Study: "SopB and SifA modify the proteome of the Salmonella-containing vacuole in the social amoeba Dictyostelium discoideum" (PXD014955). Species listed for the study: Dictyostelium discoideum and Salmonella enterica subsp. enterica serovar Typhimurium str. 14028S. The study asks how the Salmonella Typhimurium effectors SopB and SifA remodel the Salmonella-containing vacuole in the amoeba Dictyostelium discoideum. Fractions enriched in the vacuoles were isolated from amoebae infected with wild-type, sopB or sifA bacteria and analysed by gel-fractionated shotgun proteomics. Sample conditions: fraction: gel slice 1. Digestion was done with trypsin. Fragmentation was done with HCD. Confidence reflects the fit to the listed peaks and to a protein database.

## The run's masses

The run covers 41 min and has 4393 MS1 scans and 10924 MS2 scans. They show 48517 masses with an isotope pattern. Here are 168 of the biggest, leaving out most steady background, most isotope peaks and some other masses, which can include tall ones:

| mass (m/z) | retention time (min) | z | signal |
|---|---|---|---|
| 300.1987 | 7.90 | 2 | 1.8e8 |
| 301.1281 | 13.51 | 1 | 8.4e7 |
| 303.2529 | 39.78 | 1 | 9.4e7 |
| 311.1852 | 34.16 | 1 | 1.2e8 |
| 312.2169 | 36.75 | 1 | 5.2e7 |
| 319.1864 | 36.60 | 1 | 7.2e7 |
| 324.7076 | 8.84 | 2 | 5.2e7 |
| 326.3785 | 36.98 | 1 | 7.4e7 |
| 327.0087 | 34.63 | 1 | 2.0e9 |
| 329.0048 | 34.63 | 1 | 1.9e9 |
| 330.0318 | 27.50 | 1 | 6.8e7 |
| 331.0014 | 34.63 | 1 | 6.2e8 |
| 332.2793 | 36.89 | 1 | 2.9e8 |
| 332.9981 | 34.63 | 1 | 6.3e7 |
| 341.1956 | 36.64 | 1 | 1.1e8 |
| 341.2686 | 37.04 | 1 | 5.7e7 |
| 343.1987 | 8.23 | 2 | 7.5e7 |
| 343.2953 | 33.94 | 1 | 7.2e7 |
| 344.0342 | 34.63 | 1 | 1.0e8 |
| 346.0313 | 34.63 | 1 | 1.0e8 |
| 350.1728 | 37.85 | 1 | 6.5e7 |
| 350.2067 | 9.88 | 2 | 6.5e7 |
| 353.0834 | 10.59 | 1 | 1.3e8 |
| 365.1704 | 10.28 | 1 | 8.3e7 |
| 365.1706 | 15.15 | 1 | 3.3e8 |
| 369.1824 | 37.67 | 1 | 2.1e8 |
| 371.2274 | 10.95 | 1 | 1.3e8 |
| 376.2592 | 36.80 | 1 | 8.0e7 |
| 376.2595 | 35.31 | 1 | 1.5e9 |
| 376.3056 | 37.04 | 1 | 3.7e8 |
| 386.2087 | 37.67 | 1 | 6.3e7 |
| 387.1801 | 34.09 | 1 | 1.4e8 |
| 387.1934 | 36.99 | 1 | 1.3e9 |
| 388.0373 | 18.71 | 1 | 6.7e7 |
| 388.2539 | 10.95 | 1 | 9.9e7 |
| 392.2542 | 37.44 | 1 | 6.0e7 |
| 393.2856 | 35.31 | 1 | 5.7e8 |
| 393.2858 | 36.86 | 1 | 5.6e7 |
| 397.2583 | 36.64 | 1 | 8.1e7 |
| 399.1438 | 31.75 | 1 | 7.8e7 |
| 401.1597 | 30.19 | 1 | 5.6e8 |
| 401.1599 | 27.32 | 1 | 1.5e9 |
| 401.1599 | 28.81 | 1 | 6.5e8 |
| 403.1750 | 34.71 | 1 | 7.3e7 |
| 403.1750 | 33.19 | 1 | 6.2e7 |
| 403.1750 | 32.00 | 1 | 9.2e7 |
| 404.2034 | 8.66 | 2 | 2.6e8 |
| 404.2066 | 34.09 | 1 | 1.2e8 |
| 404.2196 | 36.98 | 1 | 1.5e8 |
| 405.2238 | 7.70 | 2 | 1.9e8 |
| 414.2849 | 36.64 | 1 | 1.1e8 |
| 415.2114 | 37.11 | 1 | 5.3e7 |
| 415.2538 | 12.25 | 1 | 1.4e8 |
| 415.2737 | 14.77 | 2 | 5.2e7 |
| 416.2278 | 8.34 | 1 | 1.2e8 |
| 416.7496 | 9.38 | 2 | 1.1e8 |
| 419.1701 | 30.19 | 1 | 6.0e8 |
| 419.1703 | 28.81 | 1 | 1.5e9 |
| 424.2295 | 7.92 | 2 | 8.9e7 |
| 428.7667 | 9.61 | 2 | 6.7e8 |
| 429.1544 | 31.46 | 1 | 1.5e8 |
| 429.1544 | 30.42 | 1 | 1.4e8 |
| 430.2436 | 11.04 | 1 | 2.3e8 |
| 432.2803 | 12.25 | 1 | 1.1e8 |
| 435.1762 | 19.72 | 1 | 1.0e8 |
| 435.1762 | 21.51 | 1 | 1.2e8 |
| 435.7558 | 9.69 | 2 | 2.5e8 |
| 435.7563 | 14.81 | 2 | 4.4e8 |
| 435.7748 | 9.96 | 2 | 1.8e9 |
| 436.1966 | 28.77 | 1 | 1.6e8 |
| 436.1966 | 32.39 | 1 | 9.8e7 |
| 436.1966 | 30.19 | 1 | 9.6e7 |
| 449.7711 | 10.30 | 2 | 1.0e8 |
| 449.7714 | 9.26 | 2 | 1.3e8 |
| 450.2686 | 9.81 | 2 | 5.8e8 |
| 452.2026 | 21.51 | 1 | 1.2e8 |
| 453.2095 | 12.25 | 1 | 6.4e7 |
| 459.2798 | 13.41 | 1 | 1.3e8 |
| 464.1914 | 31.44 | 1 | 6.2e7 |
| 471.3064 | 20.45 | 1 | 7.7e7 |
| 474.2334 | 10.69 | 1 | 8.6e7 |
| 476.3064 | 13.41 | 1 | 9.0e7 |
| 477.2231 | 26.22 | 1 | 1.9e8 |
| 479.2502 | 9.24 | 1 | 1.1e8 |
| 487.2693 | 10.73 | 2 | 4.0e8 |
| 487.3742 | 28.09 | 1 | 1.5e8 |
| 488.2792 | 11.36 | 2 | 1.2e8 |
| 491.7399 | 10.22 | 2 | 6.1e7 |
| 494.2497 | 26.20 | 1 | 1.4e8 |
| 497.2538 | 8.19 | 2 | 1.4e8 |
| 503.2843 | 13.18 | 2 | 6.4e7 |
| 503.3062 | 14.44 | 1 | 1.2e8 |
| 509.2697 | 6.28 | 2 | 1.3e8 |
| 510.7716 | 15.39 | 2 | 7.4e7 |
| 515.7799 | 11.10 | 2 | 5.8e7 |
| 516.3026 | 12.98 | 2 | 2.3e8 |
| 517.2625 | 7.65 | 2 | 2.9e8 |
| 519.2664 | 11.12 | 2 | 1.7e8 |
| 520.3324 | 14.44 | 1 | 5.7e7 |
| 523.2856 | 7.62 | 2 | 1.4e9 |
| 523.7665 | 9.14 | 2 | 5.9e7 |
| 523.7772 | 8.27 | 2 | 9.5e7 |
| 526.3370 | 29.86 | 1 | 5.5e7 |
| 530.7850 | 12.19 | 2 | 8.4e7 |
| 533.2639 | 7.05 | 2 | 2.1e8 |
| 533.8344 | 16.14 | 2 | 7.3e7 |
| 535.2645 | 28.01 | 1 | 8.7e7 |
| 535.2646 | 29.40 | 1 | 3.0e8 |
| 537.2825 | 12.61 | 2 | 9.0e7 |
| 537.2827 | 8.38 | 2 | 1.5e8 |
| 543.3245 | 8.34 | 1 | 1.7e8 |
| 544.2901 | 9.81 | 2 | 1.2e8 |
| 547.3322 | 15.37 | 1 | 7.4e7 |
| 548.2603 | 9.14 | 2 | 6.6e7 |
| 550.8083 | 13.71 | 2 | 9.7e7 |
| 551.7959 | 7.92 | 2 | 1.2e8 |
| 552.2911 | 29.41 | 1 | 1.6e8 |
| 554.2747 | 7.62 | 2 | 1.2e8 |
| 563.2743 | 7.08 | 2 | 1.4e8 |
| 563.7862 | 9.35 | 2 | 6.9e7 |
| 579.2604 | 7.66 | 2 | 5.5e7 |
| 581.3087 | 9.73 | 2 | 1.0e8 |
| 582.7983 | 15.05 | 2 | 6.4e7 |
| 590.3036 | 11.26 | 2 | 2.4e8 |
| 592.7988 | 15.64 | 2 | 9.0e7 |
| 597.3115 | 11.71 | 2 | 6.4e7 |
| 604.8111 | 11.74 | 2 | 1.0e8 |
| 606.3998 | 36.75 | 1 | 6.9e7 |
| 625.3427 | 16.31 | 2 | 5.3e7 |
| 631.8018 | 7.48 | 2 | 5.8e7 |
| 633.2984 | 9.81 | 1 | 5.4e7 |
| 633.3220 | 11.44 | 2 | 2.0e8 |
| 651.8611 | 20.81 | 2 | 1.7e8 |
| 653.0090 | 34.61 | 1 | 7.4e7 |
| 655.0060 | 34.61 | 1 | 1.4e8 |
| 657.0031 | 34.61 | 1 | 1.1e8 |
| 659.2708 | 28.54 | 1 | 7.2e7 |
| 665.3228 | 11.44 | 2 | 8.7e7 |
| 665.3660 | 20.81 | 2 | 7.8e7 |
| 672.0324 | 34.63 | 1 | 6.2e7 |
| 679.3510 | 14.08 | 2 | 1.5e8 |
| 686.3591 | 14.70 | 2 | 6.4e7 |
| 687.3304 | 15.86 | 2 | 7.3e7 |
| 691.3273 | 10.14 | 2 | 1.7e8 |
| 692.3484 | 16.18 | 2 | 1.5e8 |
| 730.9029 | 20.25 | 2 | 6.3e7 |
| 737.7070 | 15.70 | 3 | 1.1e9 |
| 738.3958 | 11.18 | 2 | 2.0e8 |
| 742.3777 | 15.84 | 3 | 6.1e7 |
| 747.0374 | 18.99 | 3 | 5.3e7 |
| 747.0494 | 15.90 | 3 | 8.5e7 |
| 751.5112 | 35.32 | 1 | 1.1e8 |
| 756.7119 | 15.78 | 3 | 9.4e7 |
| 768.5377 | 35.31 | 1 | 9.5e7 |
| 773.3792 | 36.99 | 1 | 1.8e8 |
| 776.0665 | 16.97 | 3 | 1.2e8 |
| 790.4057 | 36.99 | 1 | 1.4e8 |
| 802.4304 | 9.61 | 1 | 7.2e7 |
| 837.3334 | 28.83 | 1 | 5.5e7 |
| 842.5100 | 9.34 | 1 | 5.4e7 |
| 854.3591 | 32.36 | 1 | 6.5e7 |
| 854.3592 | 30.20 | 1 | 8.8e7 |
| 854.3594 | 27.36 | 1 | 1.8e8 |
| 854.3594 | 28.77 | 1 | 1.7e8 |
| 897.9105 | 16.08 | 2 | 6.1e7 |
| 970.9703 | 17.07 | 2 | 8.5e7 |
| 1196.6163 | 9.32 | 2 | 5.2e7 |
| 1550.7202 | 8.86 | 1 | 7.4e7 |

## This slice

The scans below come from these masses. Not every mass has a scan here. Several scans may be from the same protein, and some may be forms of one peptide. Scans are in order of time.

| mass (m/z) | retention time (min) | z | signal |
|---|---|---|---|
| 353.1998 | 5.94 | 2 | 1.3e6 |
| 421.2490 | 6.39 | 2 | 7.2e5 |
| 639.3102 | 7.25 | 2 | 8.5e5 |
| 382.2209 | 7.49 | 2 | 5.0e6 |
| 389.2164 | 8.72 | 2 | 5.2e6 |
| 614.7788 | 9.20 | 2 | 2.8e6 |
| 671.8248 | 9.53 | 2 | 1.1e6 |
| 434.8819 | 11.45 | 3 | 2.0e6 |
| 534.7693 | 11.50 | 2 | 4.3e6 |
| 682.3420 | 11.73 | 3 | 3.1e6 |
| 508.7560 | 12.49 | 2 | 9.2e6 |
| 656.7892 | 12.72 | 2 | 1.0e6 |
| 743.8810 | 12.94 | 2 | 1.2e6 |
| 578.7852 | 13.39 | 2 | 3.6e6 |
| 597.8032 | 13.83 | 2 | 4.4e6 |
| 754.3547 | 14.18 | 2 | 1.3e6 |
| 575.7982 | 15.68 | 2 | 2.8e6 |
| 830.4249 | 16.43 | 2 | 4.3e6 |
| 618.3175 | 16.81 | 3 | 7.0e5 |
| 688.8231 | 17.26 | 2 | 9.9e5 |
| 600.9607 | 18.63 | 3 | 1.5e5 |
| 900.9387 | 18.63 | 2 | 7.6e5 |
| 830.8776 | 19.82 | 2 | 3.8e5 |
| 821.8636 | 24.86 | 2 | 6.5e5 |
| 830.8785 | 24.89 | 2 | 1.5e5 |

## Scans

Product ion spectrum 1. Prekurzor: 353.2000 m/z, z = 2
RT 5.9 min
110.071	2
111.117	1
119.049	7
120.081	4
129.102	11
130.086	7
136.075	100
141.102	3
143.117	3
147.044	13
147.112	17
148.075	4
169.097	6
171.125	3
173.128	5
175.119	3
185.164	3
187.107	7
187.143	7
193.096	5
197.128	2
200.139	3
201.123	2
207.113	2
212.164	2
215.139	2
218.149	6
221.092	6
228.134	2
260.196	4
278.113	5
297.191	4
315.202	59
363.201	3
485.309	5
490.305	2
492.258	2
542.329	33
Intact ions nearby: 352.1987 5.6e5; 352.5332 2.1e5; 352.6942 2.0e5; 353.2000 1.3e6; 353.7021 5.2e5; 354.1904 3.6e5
Rank 1: YGGIPAK
Match confidence: 99%
Also possible: n/a
Protein: ABC transporter G family member 9 (abcG9, Q8T683) (or a close relative)
Labelled peaks: y1 (147.11); y2 (218.15); y3 (315.20); y5 (485.31); y6 (542.33); b2 (221.09); b3 (278.11); y1-H2O (129.10); y1-NH3 (130.09); y2-H2O (200.14); y2-NH3 (201.12); y3-H2O (297.19); a2 (193.10); internal-PA-CO (141.10); internal-PA (169.10); internal-GGI (228.13); Imm-Y (136.08)

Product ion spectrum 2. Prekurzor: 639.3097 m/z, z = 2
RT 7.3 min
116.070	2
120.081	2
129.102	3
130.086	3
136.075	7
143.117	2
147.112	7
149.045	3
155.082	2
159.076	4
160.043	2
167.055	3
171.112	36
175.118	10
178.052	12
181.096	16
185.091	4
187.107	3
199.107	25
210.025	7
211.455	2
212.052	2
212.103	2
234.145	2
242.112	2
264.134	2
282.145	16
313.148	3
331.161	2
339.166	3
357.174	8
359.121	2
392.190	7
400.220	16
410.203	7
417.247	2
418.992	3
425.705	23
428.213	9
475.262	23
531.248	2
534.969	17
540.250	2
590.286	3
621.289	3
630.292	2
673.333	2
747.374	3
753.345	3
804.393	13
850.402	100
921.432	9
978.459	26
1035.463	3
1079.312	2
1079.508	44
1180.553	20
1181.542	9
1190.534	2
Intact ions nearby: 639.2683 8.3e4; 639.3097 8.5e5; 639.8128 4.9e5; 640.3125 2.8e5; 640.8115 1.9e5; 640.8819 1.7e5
Rank 1: PTTGAPYDNSVR
Match confidence: 99%
Also possible: n/a
Protein: ABC transporter G family member 9 (abcG9, Q8T683)
Labelled peaks: y1 (175.12); y4 (475.26); y5 (590.29); y6 (753.35); y7 (850.40); y7(2+) (425.71); y8 (921.43); y9 (978.46); y10 (1079.51); y11 (1180.55); b2 (199.11); b4 (357.17); b5 (428.21); y10-H2O(2+) (531.25); b2-H2O (181.10); b3-H2O (282.15); b4-H2O (339.17); b5-H2O (410.20); a2 (171.11); a5 (400.22); internal-TG (159.08); internal-SV (187.11); internal-TTGA (331.16); Imm-Y (136.08)

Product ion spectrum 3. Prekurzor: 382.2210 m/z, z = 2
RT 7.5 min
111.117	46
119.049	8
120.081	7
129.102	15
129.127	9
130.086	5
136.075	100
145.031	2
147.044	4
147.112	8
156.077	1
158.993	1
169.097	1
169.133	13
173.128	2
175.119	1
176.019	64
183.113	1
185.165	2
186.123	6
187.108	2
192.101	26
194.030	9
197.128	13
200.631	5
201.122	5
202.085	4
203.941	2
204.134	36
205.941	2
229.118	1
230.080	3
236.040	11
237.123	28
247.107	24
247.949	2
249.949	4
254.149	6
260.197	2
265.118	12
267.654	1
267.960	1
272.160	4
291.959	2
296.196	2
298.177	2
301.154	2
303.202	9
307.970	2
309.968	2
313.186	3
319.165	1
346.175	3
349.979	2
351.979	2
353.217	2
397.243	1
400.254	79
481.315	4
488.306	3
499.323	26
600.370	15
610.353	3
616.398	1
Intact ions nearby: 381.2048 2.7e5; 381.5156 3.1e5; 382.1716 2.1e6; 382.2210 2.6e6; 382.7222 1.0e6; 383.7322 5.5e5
Rank 1: YTVPVGK
Match confidence: 99%
Also possible: n/a
Protein: ABC transporter G family member 9 (abcG9, Q8T683)
Labelled peaks: y1 (147.11); y2 (204.13); y3 (303.20); y4 (400.25); y4(2+) (200.63); y5 (499.32); y6 (600.37); b2 (265.12); y1-H2O (129.10); y1-NH3 (130.09); y2-H2O (186.12); y2-NH3 (187.11); b2-H2O (247.11); b3-H2O (346.18); a2 (237.12); internal-VP-CO (169.13); internal-TV-CO (173.13); internal-TV-H2O (183.11); internal-VP (197.13); internal-TV (201.12); internal-PVG (254.15); internal-VPV (296.20); internal-TVP (298.18); internal-VPVG (353.22); internal-TVPV (397.24); Imm-Y (136.08)

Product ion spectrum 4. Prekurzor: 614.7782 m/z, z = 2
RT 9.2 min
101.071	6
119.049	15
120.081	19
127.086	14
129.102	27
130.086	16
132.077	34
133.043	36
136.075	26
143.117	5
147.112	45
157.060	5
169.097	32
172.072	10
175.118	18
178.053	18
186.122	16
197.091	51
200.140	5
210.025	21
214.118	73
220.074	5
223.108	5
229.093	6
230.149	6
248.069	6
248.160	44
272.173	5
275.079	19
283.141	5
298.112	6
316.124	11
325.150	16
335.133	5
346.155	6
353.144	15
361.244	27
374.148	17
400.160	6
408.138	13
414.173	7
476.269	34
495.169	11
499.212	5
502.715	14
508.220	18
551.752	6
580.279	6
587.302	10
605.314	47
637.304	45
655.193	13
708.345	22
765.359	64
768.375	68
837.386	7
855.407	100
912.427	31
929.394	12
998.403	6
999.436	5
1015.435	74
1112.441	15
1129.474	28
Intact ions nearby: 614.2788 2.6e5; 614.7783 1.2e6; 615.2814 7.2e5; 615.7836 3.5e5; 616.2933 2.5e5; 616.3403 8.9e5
Rank 1: VNC[+57.0215]SYEDLTK
Match confidence: 99%
Also possible: n/a
Protein: ABC transporter G family member 9 (abcG9, Q8T683)
Labelled peaks: y1 (147.11); y2 (248.16); y3 (361.24); y4 (476.27); y5 (605.31); y6 (768.38); y7 (855.41); y8 (1015.44); y8(2+) (508.22); y9 (1129.47); b2 (214.12); b3 (374.15); y1-H2O (129.10); y1-NH3 (130.09); y2-H2O (230.15); y5-H2O (587.30); y8-NH3 (998.40); y8-H2O(2+) (499.21); b2-NH3 (197.09); a2 (186.12); a3 (346.16); internal-C[+57.0215]S-CO (220.07); internal-C[+57.0215]S (248.07); internal-NC[+57.0215] (275.08); internal-YED (408.14); internal-SYED (495.17); Imm-C(cam) (133.04); Imm-Y (136.08)

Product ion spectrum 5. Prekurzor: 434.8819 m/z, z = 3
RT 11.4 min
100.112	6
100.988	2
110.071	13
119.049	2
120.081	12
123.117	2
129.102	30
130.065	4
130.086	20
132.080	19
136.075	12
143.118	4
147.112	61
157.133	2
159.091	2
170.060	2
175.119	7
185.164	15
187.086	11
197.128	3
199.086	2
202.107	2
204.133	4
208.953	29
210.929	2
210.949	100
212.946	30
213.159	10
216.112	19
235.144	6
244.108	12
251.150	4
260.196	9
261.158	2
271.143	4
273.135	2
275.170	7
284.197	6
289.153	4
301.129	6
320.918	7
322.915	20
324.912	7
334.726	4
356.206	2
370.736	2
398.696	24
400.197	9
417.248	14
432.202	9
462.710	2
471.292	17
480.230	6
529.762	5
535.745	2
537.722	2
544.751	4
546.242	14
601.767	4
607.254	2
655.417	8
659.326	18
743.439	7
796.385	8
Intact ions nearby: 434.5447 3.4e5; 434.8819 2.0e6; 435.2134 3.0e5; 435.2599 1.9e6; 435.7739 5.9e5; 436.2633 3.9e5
Rank 1: GWVYHLNPC[+57.0215]R as its M+1 isotope
Match confidence: 90%
Also possible: n/a
Protein: ABC transporter G family member 9 (abcG9, Q8T683) (or a close relative)
Labelled peaks: y1 (175.12); y3 (432.20); y4 (546.24); y5 (659.33); y6 (796.39); y6(2+) (398.70); y7(2+) (480.23); y8(2+) (529.76); b2 (244.11); a2 (216.11); internal-VYH (400.20); Imm-H (110.07); Imm-Y (136.08); Imm-W (159.09)

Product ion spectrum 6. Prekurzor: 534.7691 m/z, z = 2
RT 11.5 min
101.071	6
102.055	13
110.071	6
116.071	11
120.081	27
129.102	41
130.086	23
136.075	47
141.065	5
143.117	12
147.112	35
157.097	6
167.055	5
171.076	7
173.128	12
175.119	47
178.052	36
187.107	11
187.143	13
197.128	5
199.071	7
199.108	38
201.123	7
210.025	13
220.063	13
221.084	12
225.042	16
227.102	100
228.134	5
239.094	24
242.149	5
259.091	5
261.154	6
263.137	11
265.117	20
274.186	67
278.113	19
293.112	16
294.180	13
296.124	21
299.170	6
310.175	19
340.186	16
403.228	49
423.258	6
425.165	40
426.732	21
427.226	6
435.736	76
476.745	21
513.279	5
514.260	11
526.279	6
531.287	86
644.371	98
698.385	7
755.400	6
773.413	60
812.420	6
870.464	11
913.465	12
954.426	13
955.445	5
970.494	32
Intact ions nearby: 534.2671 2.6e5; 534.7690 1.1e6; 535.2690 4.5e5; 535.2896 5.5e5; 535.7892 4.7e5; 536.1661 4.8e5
Rank 1: [-17.0265]-QSPELQEVR
Match confidence: 99%
Also possible: n/a
Protein: ABC transporter G family member 9 (abcG9, Q8T683)
Labelled peaks: y1 (175.12); y2 (274.19); y3 (403.23); y4 (531.29); y5 (644.37); y6 (773.41); y7 (870.46); y7(2+) (435.74); b2 (199.07); b3 (296.12); b4 (425.17); y4-H2O (513.28); y4-NH3 (514.26); y6-H2O (755.40); y7-H2O(2+) (426.73); y7-NH3(2+) (427.23); b3-H2O (278.11); a2 (171.08); internal-PE-CO (199.11); internal-PE (227.10); internal-LQ (242.15); internal-PEL (340.19); Imm-Q (101.07); Imm-E (102.06)

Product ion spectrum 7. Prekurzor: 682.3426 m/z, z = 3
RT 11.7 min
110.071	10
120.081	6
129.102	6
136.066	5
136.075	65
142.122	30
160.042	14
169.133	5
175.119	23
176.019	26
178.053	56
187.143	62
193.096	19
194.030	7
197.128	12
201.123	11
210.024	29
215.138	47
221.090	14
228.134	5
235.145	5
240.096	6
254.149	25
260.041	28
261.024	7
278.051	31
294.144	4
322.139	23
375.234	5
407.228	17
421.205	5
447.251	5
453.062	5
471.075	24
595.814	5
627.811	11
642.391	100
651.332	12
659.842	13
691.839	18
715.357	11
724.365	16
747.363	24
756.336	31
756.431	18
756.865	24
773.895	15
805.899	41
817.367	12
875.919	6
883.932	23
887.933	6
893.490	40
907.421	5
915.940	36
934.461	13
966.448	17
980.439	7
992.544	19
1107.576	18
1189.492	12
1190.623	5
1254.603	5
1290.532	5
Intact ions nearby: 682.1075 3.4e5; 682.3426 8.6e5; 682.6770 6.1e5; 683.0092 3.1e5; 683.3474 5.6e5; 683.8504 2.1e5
Rank 1: ITGYVEQM[+15.9949]DVHNPGLTVR
Match confidence: 99%
Also possible: n/a
Protein: ABC transporter G family member 9 (abcG9, Q8T683) (or a close relative)
Labelled peaks: y1 (175.12); y3 (375.23); y6 (642.39); y7 (756.43); y8 (893.49); y8(2+) (447.25); y10 (1107.58); y11 (1254.60); y11(2+) (627.81); y12(2+) (691.84); y14(2+) (805.90); y16(2+) (915.94); b2 (215.14); y11-CH4SO (1190.62); y11-CH4SO(2+) (595.81); y12-CH4SO(2+) (659.84); y13-H2O(2+) (747.36); y14-CH4SO(2+) (773.90); y16-NH3(2+) (907.42); b2-H2O (197.13); b3-H2O (254.15); a2 (187.14); internal-GY-CO (193.10); internal-TV (201.12); internal-GY (221.09); internal-TGY (322.14); internal-TGYV (421.21); Imm-H (110.07); Imm-Y (136.08)

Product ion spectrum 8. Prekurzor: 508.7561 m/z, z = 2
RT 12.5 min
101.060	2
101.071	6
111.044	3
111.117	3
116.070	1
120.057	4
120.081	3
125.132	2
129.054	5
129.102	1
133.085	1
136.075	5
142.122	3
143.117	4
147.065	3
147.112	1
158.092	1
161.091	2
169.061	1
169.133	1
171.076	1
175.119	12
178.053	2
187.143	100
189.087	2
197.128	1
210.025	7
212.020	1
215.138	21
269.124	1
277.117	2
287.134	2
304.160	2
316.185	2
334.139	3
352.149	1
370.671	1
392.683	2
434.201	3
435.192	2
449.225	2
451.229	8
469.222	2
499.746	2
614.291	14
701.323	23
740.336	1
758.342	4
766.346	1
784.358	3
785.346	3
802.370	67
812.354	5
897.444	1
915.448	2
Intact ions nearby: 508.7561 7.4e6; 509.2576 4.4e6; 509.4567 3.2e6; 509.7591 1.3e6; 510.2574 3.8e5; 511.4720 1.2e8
Rank 1: TLTSYFER
Match confidence: 99%
Also possible: n/a
Protein: ABC transporter G family member 9 (abcG9, Q8T683) (or a close relative)
Labelled peaks: y1 (175.12); y2 (304.16); y3 (451.23); y4 (614.29); y5 (701.32); y6 (802.37); y7 (915.45); b2 (215.14); b3 (316.19); y1-NH3 (158.09); y2-NH3 (287.13); y3-NH3 (434.20); y6-H2O (784.36); y6-NH3 (785.35); y6-H2O(2+) (392.68); y7-H2O (897.44); y7-H2O(2+) (449.23); b2-H2O (197.13); a2 (187.14); parent-H2O(2+) (499.75); internal-TS-CO (161.09); internal-TS-H2O (171.08); internal-TS (189.09); internal-FE (277.12); internal-TSY-H2O (334.14); internal-TSY (352.15); Imm-F (120.08); Imm-Y (136.08)

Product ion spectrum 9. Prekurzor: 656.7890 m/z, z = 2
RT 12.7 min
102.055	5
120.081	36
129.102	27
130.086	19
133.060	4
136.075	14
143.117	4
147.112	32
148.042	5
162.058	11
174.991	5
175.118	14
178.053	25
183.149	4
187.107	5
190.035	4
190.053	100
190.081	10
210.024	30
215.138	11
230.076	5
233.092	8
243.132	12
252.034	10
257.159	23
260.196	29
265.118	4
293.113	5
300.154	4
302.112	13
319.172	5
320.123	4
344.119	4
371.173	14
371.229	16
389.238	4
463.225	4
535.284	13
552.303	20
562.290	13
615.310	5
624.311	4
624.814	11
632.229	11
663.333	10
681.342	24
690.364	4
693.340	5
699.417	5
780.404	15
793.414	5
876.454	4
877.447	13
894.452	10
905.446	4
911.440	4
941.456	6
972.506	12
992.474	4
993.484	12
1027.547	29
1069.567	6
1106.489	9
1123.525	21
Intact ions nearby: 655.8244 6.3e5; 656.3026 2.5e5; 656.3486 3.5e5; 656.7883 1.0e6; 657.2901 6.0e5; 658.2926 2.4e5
Rank 1: [+42.0106]-M[+15.9949]DNNVEYELK
Match confidence: 99%
Also possible: n/a
Protein: ABC transporter G family member 9 (abcG9, Q8T683)
Labelled peaks: y1 (147.11); y2 (260.20); y3 (389.24); y4 (552.30); y5 (681.34); y6 (780.40); y7 (894.45); y9 (1123.53); b1 (190.05); b5 (632.23); y1-H2O (129.10); y1-NH3 (130.09); y3-H2O (371.23); y5-H2O (663.33); y9-NH3 (1106.49); a1 (162.06); internal-EL-CO (215.14); internal-DN (230.08); internal-EL (243.13); internal-EY-CO (265.12); internal-EY (293.11); internal-DNN (344.12); Imm-E (102.06); Imm-Y (136.08)

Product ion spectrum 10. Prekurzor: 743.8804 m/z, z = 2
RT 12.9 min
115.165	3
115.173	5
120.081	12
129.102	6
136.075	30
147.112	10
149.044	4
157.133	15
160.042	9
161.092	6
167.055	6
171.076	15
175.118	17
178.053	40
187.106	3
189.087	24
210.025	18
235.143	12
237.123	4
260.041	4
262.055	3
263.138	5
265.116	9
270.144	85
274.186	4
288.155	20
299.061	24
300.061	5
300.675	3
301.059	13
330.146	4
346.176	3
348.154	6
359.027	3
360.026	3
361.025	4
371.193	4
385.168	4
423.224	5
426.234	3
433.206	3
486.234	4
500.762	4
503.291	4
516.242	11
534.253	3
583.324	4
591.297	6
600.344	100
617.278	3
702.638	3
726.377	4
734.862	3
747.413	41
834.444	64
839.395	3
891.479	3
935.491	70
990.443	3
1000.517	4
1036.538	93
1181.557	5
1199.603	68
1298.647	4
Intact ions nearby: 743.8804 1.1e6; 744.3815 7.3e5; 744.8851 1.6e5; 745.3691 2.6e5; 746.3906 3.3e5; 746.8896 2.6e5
Rank 1: TSVYTTSFPTQVR
Match confidence: 99%
Also possible: n/a
Protein: ABC transporter G family member 9 (abcG9, Q8T683)
Labelled peaks: y1 (175.12); y2 (274.19); y4 (503.29); y5 (600.34); y6 (747.41); y7 (834.44); y8 (935.49); y9 (1036.54); y10 (1199.60); b2 (189.09); b3 (288.16); y5-NH3 (583.32); y10-H2O(2+) (591.30); b2-H2O (171.08); b3-H2O (270.14); b4-H2O (433.21); b5-H2O (534.25); a2 (161.09); internal-SV (187.11); internal-VY-CO (235.14); internal-YT-CO (237.12); internal-VY (263.14); internal-YT (265.12); internal-FPT (346.18); internal-PTQV (426.23); Imm-F (120.08); Imm-Y (136.08)

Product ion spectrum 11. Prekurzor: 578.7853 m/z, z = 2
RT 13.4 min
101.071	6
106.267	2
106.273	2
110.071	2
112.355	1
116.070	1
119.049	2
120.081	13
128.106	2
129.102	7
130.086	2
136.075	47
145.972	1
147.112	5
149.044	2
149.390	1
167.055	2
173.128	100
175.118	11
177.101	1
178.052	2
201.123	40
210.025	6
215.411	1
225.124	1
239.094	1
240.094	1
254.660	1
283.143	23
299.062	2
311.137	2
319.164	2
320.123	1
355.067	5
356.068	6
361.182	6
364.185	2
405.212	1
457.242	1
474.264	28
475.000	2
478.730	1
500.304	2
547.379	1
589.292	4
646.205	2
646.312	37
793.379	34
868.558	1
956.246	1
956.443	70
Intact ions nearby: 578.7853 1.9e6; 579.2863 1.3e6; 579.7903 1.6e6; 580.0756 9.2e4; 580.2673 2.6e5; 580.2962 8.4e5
Rank 1: TVYFGDIGER
Match confidence: 99%
Also possible: n/a
Protein: ABC transporter G family member 9 (abcG9, Q8T683) (or a close relative)
Labelled peaks: y1 (175.12); y3 (361.18); y4 (474.26); y5 (589.29); y6 (646.31); y7 (793.38); y8 (956.44); b2 (201.12); b3 (364.19); y4-NH3 (457.24); a2 (173.13); internal-YF-CO (283.14); internal-YF (311.14); internal-FGD (320.12); Imm-F (120.08); Imm-Y (136.08)

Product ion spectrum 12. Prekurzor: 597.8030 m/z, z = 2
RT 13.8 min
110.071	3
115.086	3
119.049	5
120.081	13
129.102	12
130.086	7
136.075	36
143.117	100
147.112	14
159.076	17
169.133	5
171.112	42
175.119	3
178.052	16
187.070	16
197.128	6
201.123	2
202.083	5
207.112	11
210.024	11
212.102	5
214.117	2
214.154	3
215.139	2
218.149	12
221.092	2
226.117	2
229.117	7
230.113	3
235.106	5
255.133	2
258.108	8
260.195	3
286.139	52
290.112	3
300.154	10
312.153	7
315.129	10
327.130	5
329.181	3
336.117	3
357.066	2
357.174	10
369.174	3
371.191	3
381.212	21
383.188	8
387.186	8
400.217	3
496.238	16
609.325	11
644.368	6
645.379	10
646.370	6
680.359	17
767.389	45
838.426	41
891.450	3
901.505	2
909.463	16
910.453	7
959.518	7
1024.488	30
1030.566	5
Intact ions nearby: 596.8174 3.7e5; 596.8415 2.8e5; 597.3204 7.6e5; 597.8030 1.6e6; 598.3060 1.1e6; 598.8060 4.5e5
Rank 1: GLDAASALDYAK
Match confidence: 99%
Also possible: n/a
Protein: ABC transporter G family member 9 (abcG9, Q8T683) (or a close relative)
Labelled peaks: y1 (147.11); y2 (218.15); y3 (381.21); y4 (496.24); y5 (609.33); y6 (680.36); y7 (767.39); y8 (838.43); y9 (909.46); y10 (1024.49); b2 (171.11); b3 (286.14); b4 (357.17); y1-H2O (129.10); y1-NH3 (130.09); y2-NH3 (201.12); y9-H2O (891.45); a2 (143.12); a4 (329.18); internal-AS (159.08); internal-DA (187.07); internal-YA-CO (207.11); internal-AAS-H2O (212.10); internal-LD (229.12); internal-AAS (230.11); internal-YA (235.11); internal-DAA (258.11); internal-LDA (300.15); internal-LDAA (371.19); internal-SALD (387.19); Imm-Y (136.08)

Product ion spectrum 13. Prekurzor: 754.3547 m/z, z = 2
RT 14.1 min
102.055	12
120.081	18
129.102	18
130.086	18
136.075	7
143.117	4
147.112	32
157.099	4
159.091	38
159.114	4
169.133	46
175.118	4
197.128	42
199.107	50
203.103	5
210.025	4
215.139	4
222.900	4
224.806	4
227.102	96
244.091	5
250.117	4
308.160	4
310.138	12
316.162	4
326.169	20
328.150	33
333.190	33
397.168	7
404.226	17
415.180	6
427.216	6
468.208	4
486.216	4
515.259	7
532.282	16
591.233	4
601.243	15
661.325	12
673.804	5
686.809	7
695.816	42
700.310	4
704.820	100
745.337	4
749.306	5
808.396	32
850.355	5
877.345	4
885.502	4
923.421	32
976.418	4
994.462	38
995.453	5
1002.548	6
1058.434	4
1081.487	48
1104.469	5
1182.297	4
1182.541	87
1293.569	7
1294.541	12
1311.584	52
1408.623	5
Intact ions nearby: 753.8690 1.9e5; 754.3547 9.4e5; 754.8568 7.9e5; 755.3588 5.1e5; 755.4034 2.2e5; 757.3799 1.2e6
Rank 1: VPETSADFEQAWK
Match confidence: 99%
Also possible: n/a
Protein: ABC transporter G family member 9 (abcG9, Q8T683)
Labelled peaks: y1 (147.11); y2 (333.19); y3 (404.23); y4 (532.28); y5 (661.33); y6 (808.40); y7 (923.42); y8 (994.46); y9 (1081.49); y10 (1182.54); y11 (1311.58); y12 (1408.62); y12(2+) (704.82); b2 (197.13); b3 (326.17); b4 (427.22); b7 (700.31); b9 (976.42); b10 (1104.47); y1-H2O (129.10); y1-NH3 (130.09); y2-NH3 (316.16); y4-NH3 (515.26); y11-H2O (1293.57); y11-NH3 (1294.54); y12-H2O(2+) (695.82); b3-H2O (308.16); a2 (169.13); parent-H2O(2+) (745.34); internal-PE-CO (199.11); internal-PE (227.10); internal-PET-H2O (310.14); internal-PET (328.15); internal-PETS (415.18); internal-PETSA (486.22); internal-PETSAD (601.24); Imm-E (102.06); Imm-F (120.08); Imm-W (159.09)

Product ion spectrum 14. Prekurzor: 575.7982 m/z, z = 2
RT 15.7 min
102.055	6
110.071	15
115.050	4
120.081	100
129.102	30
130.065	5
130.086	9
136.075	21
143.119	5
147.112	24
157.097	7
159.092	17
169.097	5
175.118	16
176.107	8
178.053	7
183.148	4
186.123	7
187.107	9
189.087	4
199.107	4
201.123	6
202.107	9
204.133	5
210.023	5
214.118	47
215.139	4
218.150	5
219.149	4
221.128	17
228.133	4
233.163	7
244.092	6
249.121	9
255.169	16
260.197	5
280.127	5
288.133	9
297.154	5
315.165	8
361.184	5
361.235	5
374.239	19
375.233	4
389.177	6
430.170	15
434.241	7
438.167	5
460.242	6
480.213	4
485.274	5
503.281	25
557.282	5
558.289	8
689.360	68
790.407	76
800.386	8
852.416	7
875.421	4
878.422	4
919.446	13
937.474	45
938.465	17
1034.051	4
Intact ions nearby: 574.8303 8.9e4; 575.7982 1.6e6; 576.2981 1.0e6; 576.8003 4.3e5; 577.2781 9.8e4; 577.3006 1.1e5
Rank 1: GGVFTWENIK
Match confidence: 99%
Also possible: n/a
Protein: ABC transporter G family member 9 (abcG9, Q8T683)
Labelled peaks: y1 (147.11); y2 (260.20); y3 (374.24); y4 (503.28); y5 (689.36); y6 (790.41); y7 (937.47); b2 (115.05); b3 (214.12); b4 (361.18); y1-H2O (129.10); y1-NH3 (130.09); y4-H2O (485.27); a3 (186.12); internal-GV (157.10); internal-FT-CO (221.13); internal-NI (228.13); internal-EN (244.09); internal-FT (249.12); internal-TW (288.13); internal-WEN (430.17); Imm-E (102.06); Imm-F (120.08); Imm-W (159.09)

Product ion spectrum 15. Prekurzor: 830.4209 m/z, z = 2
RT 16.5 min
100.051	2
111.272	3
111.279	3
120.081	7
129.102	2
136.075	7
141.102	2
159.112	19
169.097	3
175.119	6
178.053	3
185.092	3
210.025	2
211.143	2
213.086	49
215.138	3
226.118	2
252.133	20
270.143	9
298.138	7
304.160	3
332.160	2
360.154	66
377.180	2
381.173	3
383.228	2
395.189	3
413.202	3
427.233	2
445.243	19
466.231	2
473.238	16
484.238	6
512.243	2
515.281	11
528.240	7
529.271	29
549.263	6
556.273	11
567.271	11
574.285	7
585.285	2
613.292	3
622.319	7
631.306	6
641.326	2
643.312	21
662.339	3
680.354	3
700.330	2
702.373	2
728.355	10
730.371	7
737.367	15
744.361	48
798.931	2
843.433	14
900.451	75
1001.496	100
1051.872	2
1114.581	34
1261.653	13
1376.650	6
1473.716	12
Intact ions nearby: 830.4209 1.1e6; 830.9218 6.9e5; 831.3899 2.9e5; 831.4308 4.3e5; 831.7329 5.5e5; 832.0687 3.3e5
Rank 1: SVPDFLTGVTNPQER
Match confidence: 99%
Also possible: n/a
Protein: ABC transporter G family member 9 (abcG9, Q8T683)
Labelled peaks: y1 (175.12); y2 (304.16); y4 (529.27); y5 (643.31); y6 (744.36); y7 (843.43); y8 (900.45); y9 (1001.50); y10 (1114.58); y11 (1261.65); y13 (1473.72); y13(2+) (737.37); y4-NH3 (512.24); y11-H2O(2+) (622.32); y13-H2O(2+) (728.36); b2-H2O (169.10); b4-H2O (381.17); b5-H2O (528.24); b6-H2O (641.33); a2 (159.11); internal-PD-CO (185.09); internal-PD (213.09); internal-LT (215.14); internal-PQ (226.12); internal-PDF (360.15); internal-PDFL (473.24); internal-PDFLT (574.29); internal-PDFLTG (631.31); Imm-F (120.08)

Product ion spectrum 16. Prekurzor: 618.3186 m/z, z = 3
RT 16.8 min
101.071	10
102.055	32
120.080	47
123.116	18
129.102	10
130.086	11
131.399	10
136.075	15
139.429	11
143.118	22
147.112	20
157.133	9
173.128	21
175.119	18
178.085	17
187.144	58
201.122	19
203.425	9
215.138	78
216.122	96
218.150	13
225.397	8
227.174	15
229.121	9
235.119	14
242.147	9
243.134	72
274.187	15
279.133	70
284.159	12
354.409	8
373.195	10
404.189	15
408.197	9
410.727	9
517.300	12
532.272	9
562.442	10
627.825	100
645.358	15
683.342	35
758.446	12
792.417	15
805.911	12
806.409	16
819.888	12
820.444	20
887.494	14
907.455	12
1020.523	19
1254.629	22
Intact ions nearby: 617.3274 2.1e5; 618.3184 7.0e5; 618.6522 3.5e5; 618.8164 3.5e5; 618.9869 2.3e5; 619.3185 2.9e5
Rank 1: IEVEQPHLDFIEEVR
Match confidence: 99%
Also possible: n/a
Protein: ABC transporter G family member 9 (abcG9, Q8T683)
Labelled peaks: y1 (175.12); y2 (274.19); y4 (532.27); y5 (645.36); y6 (792.42); y7 (907.46); y8 (1020.52); y10 (1254.63); y10(2+) (627.83); y13(2+) (805.91); b2 (243.13); y11-NH3(2+) (683.34); a2 (215.14); internal-PH (235.12); Imm-Q (101.07); Imm-E (102.06); Imm-F (120.08); y13(2+) iso1 (806.41)

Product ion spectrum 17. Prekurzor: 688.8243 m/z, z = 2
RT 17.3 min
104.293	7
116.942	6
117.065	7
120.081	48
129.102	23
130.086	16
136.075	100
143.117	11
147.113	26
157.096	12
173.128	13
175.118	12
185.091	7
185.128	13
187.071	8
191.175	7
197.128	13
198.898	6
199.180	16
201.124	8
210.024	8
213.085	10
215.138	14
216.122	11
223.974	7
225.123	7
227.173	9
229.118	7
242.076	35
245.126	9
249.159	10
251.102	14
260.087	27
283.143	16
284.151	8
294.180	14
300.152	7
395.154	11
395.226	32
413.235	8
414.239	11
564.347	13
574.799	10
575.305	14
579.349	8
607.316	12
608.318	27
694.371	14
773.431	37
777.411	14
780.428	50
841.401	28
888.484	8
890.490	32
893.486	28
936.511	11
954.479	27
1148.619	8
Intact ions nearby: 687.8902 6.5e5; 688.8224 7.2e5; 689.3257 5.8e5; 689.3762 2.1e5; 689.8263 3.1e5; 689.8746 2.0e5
Rank 1: GSDYLM[+15.9949]DALTFK
Match confidence: 99%
Also possible: n/a
Protein: ABC transporter G family member 9 (abcG9, Q8T683)
Labelled peaks: y1 (147.11); y2 (294.18); y3 (395.23); y5 (579.35); y6 (694.37); y7 (841.40); y8 (954.48); b3 (260.09); y1-H2O (129.10); y1-NH3 (130.09); y7-CH4SO (777.41); y8-CH4SO (890.49); b3-H2O (242.08); a2 (117.07); internal-DAL (300.15); Imm-F (120.08); Imm-Y (136.08)

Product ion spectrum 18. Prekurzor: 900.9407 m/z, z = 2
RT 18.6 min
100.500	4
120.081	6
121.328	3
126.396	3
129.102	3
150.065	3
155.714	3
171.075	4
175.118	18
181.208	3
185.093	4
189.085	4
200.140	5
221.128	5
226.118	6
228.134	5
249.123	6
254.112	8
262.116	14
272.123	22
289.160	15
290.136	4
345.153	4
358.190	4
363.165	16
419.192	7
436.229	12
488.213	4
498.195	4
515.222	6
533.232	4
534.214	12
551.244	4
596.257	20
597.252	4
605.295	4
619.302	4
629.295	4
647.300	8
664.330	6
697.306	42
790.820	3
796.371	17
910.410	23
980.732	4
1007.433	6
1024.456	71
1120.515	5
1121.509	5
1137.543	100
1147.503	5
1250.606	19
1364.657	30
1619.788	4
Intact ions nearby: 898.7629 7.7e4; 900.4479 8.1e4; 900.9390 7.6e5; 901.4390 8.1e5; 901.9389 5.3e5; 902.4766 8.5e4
Rank 1: TSTFNILNNVTC[+57.0215]FNR
Match confidence: 99%
Also possible: n/a
Protein: ABC transporter G family member 9 (abcG9, Q8T683)
Labelled peaks: y1 (175.12); y2 (289.16); y3 (436.23); y4 (596.26); y5 (697.31); y6 (796.37); y7 (910.41); y8 (1024.46); y9 (1137.54); y11 (1364.66); b2 (189.09); b3 (290.14); b5 (551.24); b6 (664.33); y8-NH3 (1007.43); y9-NH3 (1120.52); b2-H2O (171.08); b3-H2O (272.12); b4-H2O (419.19); b5-H2O (533.23); b5-NH3 (534.21); b6-NH3 (647.30); internal-NI-CO (200.14); internal-TF-CO (221.13); internal-NI (228.13); internal-TF (249.12); internal-FN (262.12); internal-TFN-H2O (345.15); internal-TFN (363.17); Imm-F (120.08); y9-NH3 iso1 (1121.51)

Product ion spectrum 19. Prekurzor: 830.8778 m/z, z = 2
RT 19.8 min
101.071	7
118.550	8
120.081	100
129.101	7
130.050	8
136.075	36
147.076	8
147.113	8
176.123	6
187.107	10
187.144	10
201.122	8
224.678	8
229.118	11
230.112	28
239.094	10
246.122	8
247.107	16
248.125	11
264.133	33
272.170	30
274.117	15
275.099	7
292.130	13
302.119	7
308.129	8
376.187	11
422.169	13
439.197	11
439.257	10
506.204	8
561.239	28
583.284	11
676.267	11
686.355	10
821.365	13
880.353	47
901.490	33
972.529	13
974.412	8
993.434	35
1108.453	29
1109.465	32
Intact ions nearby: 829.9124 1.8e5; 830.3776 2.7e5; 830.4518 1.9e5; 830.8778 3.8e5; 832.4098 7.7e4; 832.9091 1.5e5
Rank 1: QYFLDLGFDC[+57.0215]EPR as its M+1 isotope
Match confidence: 50%
Also possible: QYFIDLGFDC[+57.0215]EPR as its M+1 isotope [50%]
I/L variants: identical fragment masses.
Protein: ABC transporter G family member 9 (abcG9, Q8T683) (or a close relative)
Labelled peaks (top candidate): y2 (272.17); y4 (561.24); y5 (676.27); y7 (880.35); y8 (993.43); y9 (1108.45); b2 (292.13); b3 (439.20); b2-H2O (274.12); b2-NH3 (275.10); b3-NH3 (422.17); a1 (101.07); a2 (264.13); parent-H2O(2+) (821.37); internal-LD-CO (201.12); internal-LD (229.12); Imm-F (120.08); Imm-Y (136.08); y9 iso1 (1109.47)

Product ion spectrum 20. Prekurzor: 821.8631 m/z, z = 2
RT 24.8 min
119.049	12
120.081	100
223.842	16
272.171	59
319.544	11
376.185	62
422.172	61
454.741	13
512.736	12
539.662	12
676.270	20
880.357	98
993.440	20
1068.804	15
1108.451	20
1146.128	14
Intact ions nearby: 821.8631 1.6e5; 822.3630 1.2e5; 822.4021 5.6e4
Rank 1: [-17.0265]-QYFLDLGFDC[+57.0215]EPR
Match confidence: 75%
Also possible: [-17.0265]-QYFIDLGFDC[+57.0215]EPR [25%]
I/L variants: identical fragment masses.
Protein: ABC transporter G family member 9 (abcG9, Q8T683) (or a close relative)
Labelled peaks (top candidate): y2 (272.17); y5 (676.27); y7 (880.36); y8 (993.44); b3 (422.17); internal-FLD (376.19); Imm-F (120.08)

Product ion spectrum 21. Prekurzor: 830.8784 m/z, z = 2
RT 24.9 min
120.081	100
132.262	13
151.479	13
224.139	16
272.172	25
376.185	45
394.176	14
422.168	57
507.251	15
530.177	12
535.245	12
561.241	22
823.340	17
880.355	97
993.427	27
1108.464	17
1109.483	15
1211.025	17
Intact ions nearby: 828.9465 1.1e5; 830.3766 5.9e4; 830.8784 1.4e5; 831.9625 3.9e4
Rank 1: QYFLDLGFDC[+57.0215]EPR as its M+1 isotope
Match confidence: 50%
Also possible: QYFIDLGFDC[+57.0215]EPR as its M+1 isotope [50%]
I/L variants: identical fragment masses.
Protein: ABC transporter G family member 9 (abcG9, Q8T683) (or a close relative)
Labelled peaks (top candidate): y2 (272.17); y4 (561.24); y6 (823.34); y7 (880.36); y8 (993.43); y9 (1108.46); b3-NH3 (422.17); b4-NH3 (535.25); internal-FLD (376.19); Imm-F (120.08)

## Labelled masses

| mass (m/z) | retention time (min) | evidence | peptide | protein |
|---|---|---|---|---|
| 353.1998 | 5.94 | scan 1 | YGGIPAK | abcG9 (or a close relative) |
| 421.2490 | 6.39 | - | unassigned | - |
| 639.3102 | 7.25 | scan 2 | PTTGAPYDNSVR | abcG9 |
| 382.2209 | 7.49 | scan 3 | YTVPVGK | abcG9 |
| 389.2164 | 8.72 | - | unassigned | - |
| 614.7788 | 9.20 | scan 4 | VNC[+57.0215]SYEDLTK | abcG9 |
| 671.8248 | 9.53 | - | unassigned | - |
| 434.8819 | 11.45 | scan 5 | GWVYHLNPC[+57.0215]R as its M+1 isotope | abcG9 (or a close relative) |
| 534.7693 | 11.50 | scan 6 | [-17.0265]-QSPELQEVR | abcG9 |
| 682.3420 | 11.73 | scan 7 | ITGYVEQM[+15.9949]DVHNPGLTVR | abcG9 (or a close relative) |
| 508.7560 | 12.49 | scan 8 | TLTSYFER | abcG9 (or a close relative) |
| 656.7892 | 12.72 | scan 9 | [+42.0106]-M[+15.9949]DNNVEYELK | abcG9 |
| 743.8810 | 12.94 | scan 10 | TSVYTTSFPTQVR | abcG9 |
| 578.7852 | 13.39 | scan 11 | TVYFGDIGER | abcG9 (or a close relative) |
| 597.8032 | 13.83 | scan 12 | GLDAASALDYAK | abcG9 (or a close relative) |
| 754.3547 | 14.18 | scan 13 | VPETSADFEQAWK | abcG9 |
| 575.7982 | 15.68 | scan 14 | GGVFTWENIK | abcG9 |
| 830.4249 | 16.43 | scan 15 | SVPDFLTGVTNPQER | abcG9 |
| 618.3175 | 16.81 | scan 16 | IEVEQPHLDFIEEVR | abcG9 |
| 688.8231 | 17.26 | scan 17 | GSDYLM[+15.9949]DALTFK | abcG9 |
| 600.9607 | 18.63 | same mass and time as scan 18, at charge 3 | TSTFNILNNVTC[+57.0215]FNR | abcG9 |
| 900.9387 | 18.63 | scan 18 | TSTFNILNNVTC[+57.0215]FNR | abcG9 |
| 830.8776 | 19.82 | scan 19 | QYFLDLGFDC[+57.0215]EPR as its M+1 isotope (I or L uncertain) | abcG9 (or a close relative) |
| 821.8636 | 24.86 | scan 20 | [-17.0265]-QYFLDLGFDC[+57.0215]EPR (I or L uncertain) | abcG9 (or a close relative) |
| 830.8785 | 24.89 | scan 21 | QYFLDLGFDC[+57.0215]EPR as its M+1 isotope (I or L uncertain) | abcG9 (or a close relative) |

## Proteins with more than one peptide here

- Scans 1, 2, 3, 4, 5, 6, 7, 8, 9, 10, 11, 12, 13, 14, 15, 16, 17, 18, 19, 20 and 21: 19 peptides of ABC transporter G family member 9 (abcG9, Q8T683). These scans cover residues 1-10, 147-161, 199-205, 313-324, 374-386, 388-402, 412-424, 443-457, 467-479, 704-715, 731-742, 819-835, 898-915, 1044-1053, 1056-1063, 1101-1109, 1332-1341 and 1357-1366 of its 1448 residues. 7 of the peptides could also come from a close relative.